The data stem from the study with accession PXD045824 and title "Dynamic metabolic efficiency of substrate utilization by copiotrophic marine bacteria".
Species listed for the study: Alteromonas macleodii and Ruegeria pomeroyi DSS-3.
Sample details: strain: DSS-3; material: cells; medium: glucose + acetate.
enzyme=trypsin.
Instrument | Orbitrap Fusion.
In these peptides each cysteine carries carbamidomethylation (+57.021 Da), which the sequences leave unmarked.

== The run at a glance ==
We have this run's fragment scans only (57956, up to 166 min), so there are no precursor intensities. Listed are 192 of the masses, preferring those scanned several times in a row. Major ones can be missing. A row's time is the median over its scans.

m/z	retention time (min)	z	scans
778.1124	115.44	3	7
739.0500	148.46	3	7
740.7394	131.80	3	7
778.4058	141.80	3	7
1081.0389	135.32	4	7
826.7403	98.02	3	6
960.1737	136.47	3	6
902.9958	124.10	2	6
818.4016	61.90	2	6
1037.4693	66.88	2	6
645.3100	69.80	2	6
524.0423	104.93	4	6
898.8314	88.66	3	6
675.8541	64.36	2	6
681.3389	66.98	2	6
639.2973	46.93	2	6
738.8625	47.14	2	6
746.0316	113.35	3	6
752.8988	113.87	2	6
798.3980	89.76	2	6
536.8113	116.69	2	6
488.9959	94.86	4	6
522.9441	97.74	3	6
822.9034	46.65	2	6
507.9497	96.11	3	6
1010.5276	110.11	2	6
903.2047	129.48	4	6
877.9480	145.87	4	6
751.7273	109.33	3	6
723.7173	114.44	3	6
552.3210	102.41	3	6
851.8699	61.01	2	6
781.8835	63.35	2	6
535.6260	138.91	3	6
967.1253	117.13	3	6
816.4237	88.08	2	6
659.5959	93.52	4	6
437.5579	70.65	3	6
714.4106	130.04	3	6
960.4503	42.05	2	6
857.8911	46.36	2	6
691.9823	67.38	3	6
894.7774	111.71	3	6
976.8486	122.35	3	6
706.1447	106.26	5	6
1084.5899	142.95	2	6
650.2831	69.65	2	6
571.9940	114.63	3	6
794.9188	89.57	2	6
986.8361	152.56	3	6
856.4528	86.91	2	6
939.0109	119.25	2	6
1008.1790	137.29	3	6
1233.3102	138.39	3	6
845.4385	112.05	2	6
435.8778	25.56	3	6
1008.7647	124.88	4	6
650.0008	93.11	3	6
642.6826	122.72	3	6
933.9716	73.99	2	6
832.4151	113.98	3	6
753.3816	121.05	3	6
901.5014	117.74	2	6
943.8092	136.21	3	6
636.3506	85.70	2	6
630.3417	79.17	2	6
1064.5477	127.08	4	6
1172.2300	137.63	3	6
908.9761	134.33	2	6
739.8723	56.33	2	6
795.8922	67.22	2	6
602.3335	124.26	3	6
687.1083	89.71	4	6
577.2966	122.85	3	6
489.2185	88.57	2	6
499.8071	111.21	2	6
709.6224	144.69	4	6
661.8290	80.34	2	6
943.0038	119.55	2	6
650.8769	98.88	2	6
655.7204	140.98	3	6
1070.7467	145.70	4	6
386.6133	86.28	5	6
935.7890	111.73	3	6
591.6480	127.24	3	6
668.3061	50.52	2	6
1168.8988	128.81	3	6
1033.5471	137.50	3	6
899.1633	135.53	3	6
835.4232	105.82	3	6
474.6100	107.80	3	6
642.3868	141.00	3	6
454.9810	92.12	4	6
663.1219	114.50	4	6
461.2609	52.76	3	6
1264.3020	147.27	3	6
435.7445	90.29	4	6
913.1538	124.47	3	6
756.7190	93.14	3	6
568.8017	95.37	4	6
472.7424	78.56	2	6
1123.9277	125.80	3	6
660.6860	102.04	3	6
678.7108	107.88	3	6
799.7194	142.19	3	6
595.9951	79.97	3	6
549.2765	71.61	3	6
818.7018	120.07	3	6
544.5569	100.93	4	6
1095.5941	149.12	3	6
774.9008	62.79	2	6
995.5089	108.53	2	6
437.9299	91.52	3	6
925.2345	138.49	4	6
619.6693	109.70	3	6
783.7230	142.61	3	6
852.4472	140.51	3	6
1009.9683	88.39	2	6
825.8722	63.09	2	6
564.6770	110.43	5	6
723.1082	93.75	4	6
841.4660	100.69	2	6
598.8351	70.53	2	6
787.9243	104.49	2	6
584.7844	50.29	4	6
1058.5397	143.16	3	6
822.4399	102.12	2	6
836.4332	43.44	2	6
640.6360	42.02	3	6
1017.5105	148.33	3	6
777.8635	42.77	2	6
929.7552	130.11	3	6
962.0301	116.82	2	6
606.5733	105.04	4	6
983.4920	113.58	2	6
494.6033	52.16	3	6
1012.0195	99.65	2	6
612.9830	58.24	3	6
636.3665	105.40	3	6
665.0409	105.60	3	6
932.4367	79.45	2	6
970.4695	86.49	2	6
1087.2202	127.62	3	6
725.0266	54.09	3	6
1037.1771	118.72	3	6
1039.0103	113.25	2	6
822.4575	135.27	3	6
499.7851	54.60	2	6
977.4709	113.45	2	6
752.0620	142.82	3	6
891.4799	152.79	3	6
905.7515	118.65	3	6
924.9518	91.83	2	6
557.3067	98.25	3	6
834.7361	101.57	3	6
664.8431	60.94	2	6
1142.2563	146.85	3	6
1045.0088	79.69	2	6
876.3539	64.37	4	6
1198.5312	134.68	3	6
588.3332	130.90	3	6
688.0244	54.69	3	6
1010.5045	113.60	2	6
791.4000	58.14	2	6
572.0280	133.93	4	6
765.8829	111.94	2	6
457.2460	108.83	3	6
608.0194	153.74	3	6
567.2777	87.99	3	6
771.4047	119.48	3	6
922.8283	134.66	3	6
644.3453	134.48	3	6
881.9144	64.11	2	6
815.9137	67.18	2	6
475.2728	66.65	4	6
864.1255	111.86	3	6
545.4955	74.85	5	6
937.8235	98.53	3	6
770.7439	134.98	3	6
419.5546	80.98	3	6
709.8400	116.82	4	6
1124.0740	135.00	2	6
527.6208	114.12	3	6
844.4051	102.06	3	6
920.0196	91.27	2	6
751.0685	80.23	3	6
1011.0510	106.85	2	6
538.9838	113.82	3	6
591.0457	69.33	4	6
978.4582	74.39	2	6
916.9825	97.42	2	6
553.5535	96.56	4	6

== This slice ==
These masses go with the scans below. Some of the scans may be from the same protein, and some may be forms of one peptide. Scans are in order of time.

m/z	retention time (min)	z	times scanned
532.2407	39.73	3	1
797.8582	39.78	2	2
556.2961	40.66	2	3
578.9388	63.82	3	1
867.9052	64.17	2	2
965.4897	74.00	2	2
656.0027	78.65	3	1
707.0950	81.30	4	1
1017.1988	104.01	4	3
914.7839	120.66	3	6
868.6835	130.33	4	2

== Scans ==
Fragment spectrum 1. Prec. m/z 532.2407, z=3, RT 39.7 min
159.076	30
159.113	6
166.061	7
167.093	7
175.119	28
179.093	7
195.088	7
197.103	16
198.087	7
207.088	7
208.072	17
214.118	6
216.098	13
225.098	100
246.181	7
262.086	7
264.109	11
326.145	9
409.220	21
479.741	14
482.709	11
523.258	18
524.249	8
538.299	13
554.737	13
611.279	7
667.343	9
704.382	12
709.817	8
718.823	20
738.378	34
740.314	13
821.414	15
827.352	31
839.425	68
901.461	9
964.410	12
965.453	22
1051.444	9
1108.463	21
Suggested sequence: SAGGTLGSHSSEDAYR
Match probability: 99%
Close rivals: none
Protein: Lipoprotein, putative (SPO1320, Q5LTU2)
Assigned peaks: y7 (827.352); b2 (159.076); y1 (175.119); y10 (1108.463); y3 (409.220); y14++ (718.823); b3 (216.098); y6 (740.314); y10++ (554.737); y8 (964.410); y8++ (482.709); y9 (1051.444); y4 (524.249); y14-H2O++ (709.817); b3-H2O (198.087); y11++ (611.279)

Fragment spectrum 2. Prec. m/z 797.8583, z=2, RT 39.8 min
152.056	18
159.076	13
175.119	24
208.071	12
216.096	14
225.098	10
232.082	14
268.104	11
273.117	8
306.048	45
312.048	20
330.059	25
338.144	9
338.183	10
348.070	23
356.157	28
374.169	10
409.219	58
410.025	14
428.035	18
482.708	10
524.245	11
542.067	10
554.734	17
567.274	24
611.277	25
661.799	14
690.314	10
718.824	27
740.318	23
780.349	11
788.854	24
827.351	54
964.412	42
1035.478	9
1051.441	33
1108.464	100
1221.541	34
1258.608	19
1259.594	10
Same neutral mass as scan 1, in a different charge state and at about the same time. Recurring here: that scan's y7, y8, y8++, y9, y10, y10++, y11++ and y14++.
Suggested sequence: SAGGTLGSHSSEDAYR
Match probability: 99%
Close rivals: none
Protein: Lipoprotein, putative (SPO1320, Q5LTU2)
Assigned peaks: y10 (1108.464); y3 (409.219); y7 (827.351); y8 (964.412); y11 (1221.541); y9 (1051.441); b5-H2O (356.157); y14++ (718.824); y11++ (611.277); y1 (175.119); p-H2O++ (788.854); y6 (740.318); y10++ (554.734); y12++ (661.799); b3 (216.096); b2 (159.076); y4 (524.245); y2 (338.183); y8++ (482.708); y13++ (690.314); b5 (374.169); internal SH (225.098); b4 (273.117)

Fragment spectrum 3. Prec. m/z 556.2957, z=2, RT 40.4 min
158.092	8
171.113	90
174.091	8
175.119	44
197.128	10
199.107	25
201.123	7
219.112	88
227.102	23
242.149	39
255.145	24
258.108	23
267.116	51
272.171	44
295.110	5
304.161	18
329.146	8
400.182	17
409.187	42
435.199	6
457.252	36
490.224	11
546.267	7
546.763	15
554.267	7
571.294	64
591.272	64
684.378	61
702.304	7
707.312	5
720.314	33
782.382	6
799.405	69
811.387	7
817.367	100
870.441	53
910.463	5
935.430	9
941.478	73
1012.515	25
Suggested sequence: VAAADLNGQPR
Match probability: 99%
Close rivals: none
Protein: Glutamine synthetase family protein (SPO1302, Q5LTW0)
Assigned peaks: b2 (171.113); y9 (941.478); y7 (799.405); y5 (571.294); y6 (684.378); y8 (870.441); y1 (175.119); y2 (272.171); b3 (242.149); y4 (457.252); y10 (1012.515); y2-NH3 (255.145); internal AAD (258.108); internal DLNG (400.182); internal AAAD (329.146); y1-NH3 (158.092); y5-NH3 (554.267); y7-NH3 (782.382)
Further peaks fit a co-eluting peptide: YMPETGEER/2 at m/z 556.24, with b2 (295.110); y2 (304.161); y4 (490.224); y5 (591.272); y6 (720.314); y7 (817.367)

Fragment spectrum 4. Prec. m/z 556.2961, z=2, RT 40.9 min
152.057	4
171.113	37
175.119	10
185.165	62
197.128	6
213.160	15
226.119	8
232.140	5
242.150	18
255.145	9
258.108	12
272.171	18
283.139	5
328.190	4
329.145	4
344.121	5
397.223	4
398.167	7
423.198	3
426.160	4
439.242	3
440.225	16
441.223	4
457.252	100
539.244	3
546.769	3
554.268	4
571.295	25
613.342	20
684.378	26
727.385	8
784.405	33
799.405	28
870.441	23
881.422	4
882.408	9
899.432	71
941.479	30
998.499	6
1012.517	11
The same precursor as scan 3. The peaks in common include that scan's y2, y4, y5, y6, y7, y8, y9 and y10.
Suggested sequence: VAAADLNGQPR
Match probability: 99%
Close rivals: none
Protein: Glutamine synthetase family protein (SPO1302, Q5LTW0)
Assigned peaks: y4 (457.252); b2 (171.113); y9 (941.479); y7 (799.405); y6 (684.378); y5 (571.295); y8 (870.441); b3 (242.150); y2 (272.171); y4-NH3 (440.225); internal AAD (258.108); y10 (1012.517); y1 (175.119); y2-NH3 (255.145); internal QP (226.119); internal GQP (283.139); internal AAAD (329.145); y5-NH3 (554.268); y4-H2O (439.242)

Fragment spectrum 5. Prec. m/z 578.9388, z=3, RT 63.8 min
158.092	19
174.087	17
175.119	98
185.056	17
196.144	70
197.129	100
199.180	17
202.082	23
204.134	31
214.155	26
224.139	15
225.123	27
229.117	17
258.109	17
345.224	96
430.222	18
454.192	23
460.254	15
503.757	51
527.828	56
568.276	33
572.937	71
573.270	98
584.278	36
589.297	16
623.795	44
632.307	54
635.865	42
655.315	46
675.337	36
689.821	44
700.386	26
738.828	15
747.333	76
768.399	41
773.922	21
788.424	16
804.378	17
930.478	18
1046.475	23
Suggested sequence: QLDDQEFNREDGLR
Match probability: 99%
Close rivals: none
Protein: Lipoprotein, putative (SPO1320, Q5LTU2)
Assigned peaks: y1 (175.119); p-H2O+++ M+1 (573.270); y3 (345.224); y12++ (747.333); p-H2O+++ (572.937); y10++ (632.307); y8++ (503.757); y11++ (689.821); y10-NH3++ (623.795); y9++ (568.276); b2-NH3 (225.123); a2 (214.155); b4-H2O (454.192); y1-NH3 (158.092); y7++ (430.222); internal LD (229.117); internal QE (258.109); y5 (589.297); y4 (460.254); b2-H2O (224.139)

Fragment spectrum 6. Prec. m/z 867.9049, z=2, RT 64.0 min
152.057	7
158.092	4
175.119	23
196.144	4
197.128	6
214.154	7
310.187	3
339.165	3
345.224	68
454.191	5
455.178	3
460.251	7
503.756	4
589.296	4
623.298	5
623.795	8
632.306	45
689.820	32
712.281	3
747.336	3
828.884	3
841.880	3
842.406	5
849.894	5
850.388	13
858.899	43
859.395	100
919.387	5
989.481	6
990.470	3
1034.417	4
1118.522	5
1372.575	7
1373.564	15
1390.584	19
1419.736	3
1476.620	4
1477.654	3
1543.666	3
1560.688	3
The same neutral mass as scan 5, at another charge and at about the same time. The peaks in common include scan 5's y1, y3, y4, y5, y8++, y10++, y11++ and y12++.
Suggested sequence: QLDDQEFNREDGLR
Match probability: 99%
Close rivals: none
Protein: Lipoprotein, putative (SPO1320, Q5LTU2)
Assigned peaks: p-NH3++ (859.395); y3 (345.224); y10++ (632.306); p-H2O++ (858.899); y11++ (689.820); y1 (175.119); b11 (1390.584); b11-NH3 (1373.564); y10-NH3++ (623.795); a2 (214.154); b11-H2O (1372.575); y4 (460.251); y8-NH3 (989.481); y7-NH3 (842.406); y10-H2O++ (623.298); b4-H2O (454.191); y9-NH3 (1118.522); y8++ (503.756); y12-NH3 (1476.620); y5 (589.296); y1-NH3 (158.092); b4-NH3 (455.178); b13 (1560.688); b3-H2O (339.165); b13-NH3 (1543.666); b6-NH3 (712.281); y12++ (747.336)

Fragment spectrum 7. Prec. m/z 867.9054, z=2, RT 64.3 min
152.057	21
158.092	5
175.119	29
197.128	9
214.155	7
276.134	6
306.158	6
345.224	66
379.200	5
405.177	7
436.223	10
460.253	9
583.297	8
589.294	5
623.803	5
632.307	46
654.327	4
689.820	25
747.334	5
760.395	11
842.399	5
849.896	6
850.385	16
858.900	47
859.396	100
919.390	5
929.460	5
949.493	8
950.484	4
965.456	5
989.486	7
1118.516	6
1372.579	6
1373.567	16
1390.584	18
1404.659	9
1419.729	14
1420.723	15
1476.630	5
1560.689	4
Same precursor as scan 6 and at about the same time. Recurring here: scan 6's b13, y1, y3, y4, y5, y10++, y11++ and y12++.
Suggested sequence: QLDDQEFNREDGLR
Match probability: 99%
Close rivals: none
Protein: Lipoprotein, putative (SPO1320, Q5LTU2)
Assigned peaks: p-NH3++ (859.396); y3 (345.224); p-H2O++ (858.900); y10++ (632.307); y1 (175.119); y11++ (689.820); b11 (1390.584); b11-NH3 (1373.567); y4 (460.253); y8-NH3 (989.486); internal QEF (405.177); a2 (214.155); b11-H2O (1372.579); y9-NH3 (1118.516); y12-NH3 (1476.630); y5 (589.294); y1-NH3 (158.092); y12++ (747.334); b13 (1560.689)

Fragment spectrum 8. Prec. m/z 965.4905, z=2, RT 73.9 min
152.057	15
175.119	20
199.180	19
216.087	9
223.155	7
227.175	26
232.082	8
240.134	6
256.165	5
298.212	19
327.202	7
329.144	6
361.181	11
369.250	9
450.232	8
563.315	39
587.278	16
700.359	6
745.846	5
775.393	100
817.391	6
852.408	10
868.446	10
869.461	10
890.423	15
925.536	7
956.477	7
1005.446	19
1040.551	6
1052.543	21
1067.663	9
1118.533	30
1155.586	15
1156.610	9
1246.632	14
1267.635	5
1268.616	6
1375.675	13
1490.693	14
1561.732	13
Suggested sequence: LLAAADEKLDDPDLSSTR
Match probability: 99%
Close rivals: none
Protein: Lipoprotein, putative (SPO1320, Q5LTU2)
Assigned peaks: y7 (775.393); y5 (563.315); y10 (1118.533); b2 (227.175); y1 (175.119); a2 (199.180); y9 (1005.446); b3 (298.212); b11 (1155.586); y8 (890.423); y11 (1246.632); y13 (1490.693); y14 (1561.732); y12 (1375.675); y16++ (852.408); b4 (369.250); y4 (450.232); b9 (925.536); internal LAAA (327.202); p-H2O++ (956.477); internal AAAD (329.144); internal LAA (256.165); y13++ (745.846)

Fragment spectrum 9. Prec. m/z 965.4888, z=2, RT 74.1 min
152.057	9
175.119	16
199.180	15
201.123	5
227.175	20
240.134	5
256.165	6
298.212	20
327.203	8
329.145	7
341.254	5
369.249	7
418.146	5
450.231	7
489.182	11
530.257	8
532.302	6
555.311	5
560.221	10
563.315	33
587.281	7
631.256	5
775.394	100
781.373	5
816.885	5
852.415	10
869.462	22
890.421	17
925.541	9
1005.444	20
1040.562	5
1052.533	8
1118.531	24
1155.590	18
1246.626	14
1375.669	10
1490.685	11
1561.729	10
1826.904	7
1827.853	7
Same precursor as scan 8 and at about the same time. The peaks in common include that scan's y8, y9, y10, y11, y12, y13, y14 and y16++.
Suggested sequence: LLAAADEKLDDPDLSSTR
Match probability: 99%
Close rivals: none
Protein: Lipoprotein, putative (SPO1320, Q5LTU2)
Assigned peaks: y7 (775.394); y5 (563.315); y10 (1118.531); b2 (227.175); b3 (298.212); y9 (1005.444); b11 (1155.590); y8 (890.421); y1 (175.119); a2 (199.180); y11 (1246.626); y13 (1490.685); y12 (1375.669); y16++ (852.415); y14 (1561.729); b9 (925.541); internal LAAA (327.203); b4 (369.249); y4 (450.231); internal AAAD (329.145); internal LAA (256.165); y14++ (781.373); internal LS (201.123); b6 (555.311); b10 (1040.562); y15++ (816.885); a4 (341.254)

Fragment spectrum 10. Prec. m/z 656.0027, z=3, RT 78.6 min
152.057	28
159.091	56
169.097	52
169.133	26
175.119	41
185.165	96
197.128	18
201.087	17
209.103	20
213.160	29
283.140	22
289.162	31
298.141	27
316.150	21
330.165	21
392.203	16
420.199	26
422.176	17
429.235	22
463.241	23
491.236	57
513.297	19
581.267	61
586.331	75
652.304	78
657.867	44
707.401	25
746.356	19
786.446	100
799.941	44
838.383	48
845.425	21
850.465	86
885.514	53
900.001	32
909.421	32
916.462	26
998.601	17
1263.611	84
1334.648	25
Suggested sequence: LVPNAHAPTGVAWAYENR
Match probability: 99%
Close rivals: none
Protein: Glutamine synthetase family protein (SPO1302, Q5LTW0)
Assigned peaks: a2 (185.165); y11 (1263.611); y5 (652.304); y4 (581.267); internal PNAHA (491.236); immonium W (159.091); y6 (838.383); y1 (175.119); y7 (909.421); y2 (289.162); b2 (213.160); internal PNAH (420.199); y12 (1334.648); internal PNA (283.140)

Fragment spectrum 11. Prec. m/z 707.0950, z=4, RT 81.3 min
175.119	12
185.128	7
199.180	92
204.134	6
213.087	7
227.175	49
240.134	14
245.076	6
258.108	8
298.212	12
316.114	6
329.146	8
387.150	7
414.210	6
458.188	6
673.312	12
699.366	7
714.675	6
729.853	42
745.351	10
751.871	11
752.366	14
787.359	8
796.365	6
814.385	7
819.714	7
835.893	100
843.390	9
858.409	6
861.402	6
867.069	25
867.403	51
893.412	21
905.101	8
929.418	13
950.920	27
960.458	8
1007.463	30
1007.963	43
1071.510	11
Compared with scan 8, this peptide measures about 895.38 Da heavier. Shared peaks include scan 8's b2, b3 and y1.
Suggested sequence: LLAAADEKLDDPDLSSTRETYSQMR
Match probability: 99%
Close rivals: none
Protein: Lipoprotein, putative (SPO1320, Q5LTU2)
Assigned peaks: y14++ (835.893); a2 (199.180); y23+++ M+1 (867.403); b2 (227.175); y17++ M+1 (1007.963); y12++ (729.853); y17++ (1007.463); y16++ (950.920); y23+++ (867.069); y15++ (893.412); y11++ (673.312); b3 (298.212); y1 (175.119); y22+++ (843.390); y13++ (787.359); internal AAD (258.108); internal AAAD (329.146); y21+++ (819.714); internal LA (185.128); internal DP (213.087); internal AADE (387.150); internal ADE (316.114); internal DE (245.076); y18+++ (714.675)

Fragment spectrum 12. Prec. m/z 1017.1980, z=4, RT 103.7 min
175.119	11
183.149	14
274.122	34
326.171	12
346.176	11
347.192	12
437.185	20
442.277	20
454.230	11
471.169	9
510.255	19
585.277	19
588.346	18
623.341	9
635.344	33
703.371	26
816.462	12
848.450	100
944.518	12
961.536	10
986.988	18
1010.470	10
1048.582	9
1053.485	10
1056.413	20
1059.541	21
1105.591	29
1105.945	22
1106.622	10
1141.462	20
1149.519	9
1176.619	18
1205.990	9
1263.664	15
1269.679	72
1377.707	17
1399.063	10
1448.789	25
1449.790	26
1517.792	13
Suggested sequence: NEQAHQAEAAYSEDEHADDVAEEDAAPLDQIDSALAAR
Match probability: 90%
Close rivals: none
Protein: Lipoprotein, putative (SPO1320, Q5LTU2)
Assigned peaks: y12 (1269.679); y12++ (635.344); y7 (703.371); b20++ (1105.945); y10 (1059.541); b19++ (1056.413); b21++ (1141.462); y6 (588.346); y9 (944.518); y8 (816.462); internal PLD (326.171); y1 (175.119); internal PLDQ (454.230); b26++ (1399.063); y30+++ (1053.485); b22++ (1205.990)
Further peaks fit a co-eluting peptide: LCYFANSAGSIPGALYAEK/2 at m/z 1016.50, with b2 (274.122); y3 (347.192); b3 (437.185); y4 (510.255); y5 (623.341); y8 (848.450); y9 (961.536); y11 (1105.591); y12 (1176.619); y13 (1263.664); y14 (1377.707)

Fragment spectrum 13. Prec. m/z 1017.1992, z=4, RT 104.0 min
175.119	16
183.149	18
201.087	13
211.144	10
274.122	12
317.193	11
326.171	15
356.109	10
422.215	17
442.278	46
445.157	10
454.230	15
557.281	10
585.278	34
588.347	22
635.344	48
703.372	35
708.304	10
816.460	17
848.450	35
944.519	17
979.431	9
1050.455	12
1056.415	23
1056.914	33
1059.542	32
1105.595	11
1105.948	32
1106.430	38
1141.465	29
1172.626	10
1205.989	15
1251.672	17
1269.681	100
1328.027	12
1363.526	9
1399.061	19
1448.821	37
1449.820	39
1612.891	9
Same precursor as scan 12 and at about the same time. Recurring here: that scan's y1, y6, y7, y8, y9, y10, y12 and y12++.
Suggested sequence: NEQAHQAEAAYSEDEHADDVAEEDAAPLDQIDSALAAR
Match probability: 90%
Close rivals: none
Protein: Lipoprotein, putative (SPO1320, Q5LTU2)
Assigned peaks: y12 (1269.681); y12++ (635.344); y7 (703.372); b19++ M+1 (1056.914); y10 (1059.542); b20++ (1105.948); b21++ (1141.465); b19++ (1056.415); y6 (588.347); b26++ (1399.061); internal PL-CO (183.149); y8 (816.460); y12-H2O (1251.672); y9 (944.519); y1 (175.119); internal PLDQ (454.230); b22++ (1205.989); internal PLD (326.171); internal AE (201.087); b10 (1050.455); b24++ (1328.027); y3 (317.193); y11 (1172.626); internal PL (211.144); b6 (708.304); internal AEED (445.157); b9 (979.431)

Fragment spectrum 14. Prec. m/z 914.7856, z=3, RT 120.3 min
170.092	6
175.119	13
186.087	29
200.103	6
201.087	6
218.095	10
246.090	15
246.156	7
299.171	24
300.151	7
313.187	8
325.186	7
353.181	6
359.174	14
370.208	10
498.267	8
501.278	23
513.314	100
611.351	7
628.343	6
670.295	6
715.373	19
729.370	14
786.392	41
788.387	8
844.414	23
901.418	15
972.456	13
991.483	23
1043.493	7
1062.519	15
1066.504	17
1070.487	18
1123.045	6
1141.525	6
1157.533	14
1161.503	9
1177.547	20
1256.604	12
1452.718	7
Suggested sequence: ANLAQIPDRWDTAIDAFESDPAVAR
Match probability: 99%
Close rivals: none
Protein: Glutamine synthetase family protein (SPO1302, Q5LTW0)
Assigned peaks: y5 (513.314); b2 (186.087); b3 (299.171); y9 (991.483); y8 (844.414); y11 (1177.547); y7 (715.373); y19++ (1066.504); y10 (1062.519); y1 (175.119); b4 (370.208); b5 (498.267); internal LAQ (313.187); b6 (611.351); b13 (1452.718); y2 (246.156); internal AQ (200.103); y20++ (1123.045); internal PDRWD (670.295); y6 (628.343); b4-NH3 (353.181)
Further peaks fit a co-eluting peptide: NMITGAAQMDGAILVVNAADGPMPQTR/3 at m/z 914.78, with b2 (246.090); b3 (359.174); y4 (501.278); y6 (729.370); y7 (786.392); y8 (901.418); y9 (972.456); y10 (1043.493); y11 (1157.533); b12 (1161.503); y12 (1256.604)

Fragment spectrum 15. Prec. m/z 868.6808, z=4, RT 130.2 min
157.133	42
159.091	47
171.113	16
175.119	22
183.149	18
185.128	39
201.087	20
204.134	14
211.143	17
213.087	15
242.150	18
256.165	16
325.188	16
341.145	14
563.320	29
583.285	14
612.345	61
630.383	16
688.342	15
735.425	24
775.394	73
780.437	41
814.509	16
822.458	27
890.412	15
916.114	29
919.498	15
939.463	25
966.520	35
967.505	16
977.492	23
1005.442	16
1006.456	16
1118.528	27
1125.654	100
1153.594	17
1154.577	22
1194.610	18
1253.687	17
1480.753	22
Relative to scan 8, the neutral mass is about 1541.73 Da heavier. The peaks in common include that scan's y1, y5, y7, y8, y9 and y10.
Suggested sequence: AIAESALAGGDDDISRLLAAADEKLDDPDLSSTR
Match probability: 90%
Close rivals: none
Protein: Lipoprotein, putative (SPO1320, Q5LTU2)
Assigned peaks: y7 (775.394); a2 (157.133); b2 (185.128); y5 (563.320); y10 (1118.528); y27+++ (939.463); y1 (175.119); internal LAG (242.150); b3 (256.165); y9 (1005.442); y8 (890.412); y12++ (688.342)
Further peaks fit a co-eluting peptide: ARAEALPAWLDSAQPDVALLQEIK/3 at m/z 869.14, with b6 (612.345); y5 (630.383); b8 (780.437); y7 (814.509); b9 (966.520); y10 (1125.654); b14 (1480.753)

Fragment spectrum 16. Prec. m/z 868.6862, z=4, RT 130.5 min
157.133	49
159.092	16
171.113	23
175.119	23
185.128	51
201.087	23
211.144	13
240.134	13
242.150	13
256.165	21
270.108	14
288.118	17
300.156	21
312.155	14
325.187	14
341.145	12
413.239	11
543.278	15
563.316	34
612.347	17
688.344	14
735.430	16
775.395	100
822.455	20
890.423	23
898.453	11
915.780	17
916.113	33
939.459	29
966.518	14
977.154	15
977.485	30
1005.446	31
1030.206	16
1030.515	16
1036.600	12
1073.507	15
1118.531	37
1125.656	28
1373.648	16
Same precursor as scan 15 and at about the same time. Recurring here: that scan's y1, y5, y7, y8, y9, y10, y12++ and y27+++.
Suggested sequence: AIAESALAGGDDDISRLLAAADEKLDDPDLSSTR
Match probability: 90%
Close rivals: none
Protein: Lipoprotein, putative (SPO1320, Q5LTU2)
Assigned peaks: y7 (775.395); b2 (185.128); a2 (157.133); y10 (1118.531); y5 (563.316); y26+++ M+1 (916.113); y9 (1005.446); y28+++ M+1 (977.485); y27+++ (939.459); internal AE (201.087); y8 (890.423); y1 (175.119); b3 (256.165); y26+++ (915.780); internal AES (288.118); b6 (543.278); y28+++ (977.154); internal AES-H2O (270.108); y12++ (688.344); internal LAG (242.150)

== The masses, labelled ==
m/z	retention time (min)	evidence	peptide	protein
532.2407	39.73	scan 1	SAGGTLGSHSSEDAYR	Lipoprotein, putative (Q5LTU2)
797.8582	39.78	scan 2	SAGGTLGSHSSEDAYR	Lipoprotein, putative (Q5LTU2)
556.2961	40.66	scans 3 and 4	VAAADLNGQPR	Glutamine synthetase family protein (Q5LTW0)
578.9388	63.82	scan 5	QLDDQEFNREDGLR	Lipoprotein, putative (Q5LTU2)
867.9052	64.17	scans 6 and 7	QLDDQEFNREDGLR	Lipoprotein, putative (Q5LTU2)
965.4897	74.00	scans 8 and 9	LLAAADEKLDDPDLSSTR	Lipoprotein, putative (Q5LTU2)
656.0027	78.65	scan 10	LVPNAHAPTGVAWAYENR	Glutamine synthetase family protein (Q5LTW0)
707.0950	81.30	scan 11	LLAAADEKLDDPDLSSTRETYSQMR	Lipoprotein, putative (Q5LTU2)
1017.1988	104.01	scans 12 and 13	NEQAHQAEAAYSEDEHADDVAEEDAAPLDQIDSALAAR	Lipoprotein, putative (Q5LTU2)
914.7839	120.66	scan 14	ANLAQIPDRWDTAIDAFESDPAVAR	Glutamine synthetase family protein (Q5LTW0)
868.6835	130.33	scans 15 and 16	AIAESALAGGDDDISRLLAAADEKLDDPDLSSTR	Lipoprotein, putative (Q5LTU2)

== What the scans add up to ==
- Scans 1, 2, 5, 6, 7, 8, 9, 11, 12, 13, 15 and 16: 6 peptides of Lipoprotein, putative (SPO1320, Q5LTU2). These scans cover residues 266-303, 458-498, 509-524 and 639-652 of its 687 residues.
- Scans 3, 4, 10 and 14: 3 peptides of Glutamine synthetase family protein (SPO1302, Q5LTW0). These scans cover residues 18-28, 309-326 and 385-409 of its 446 residues.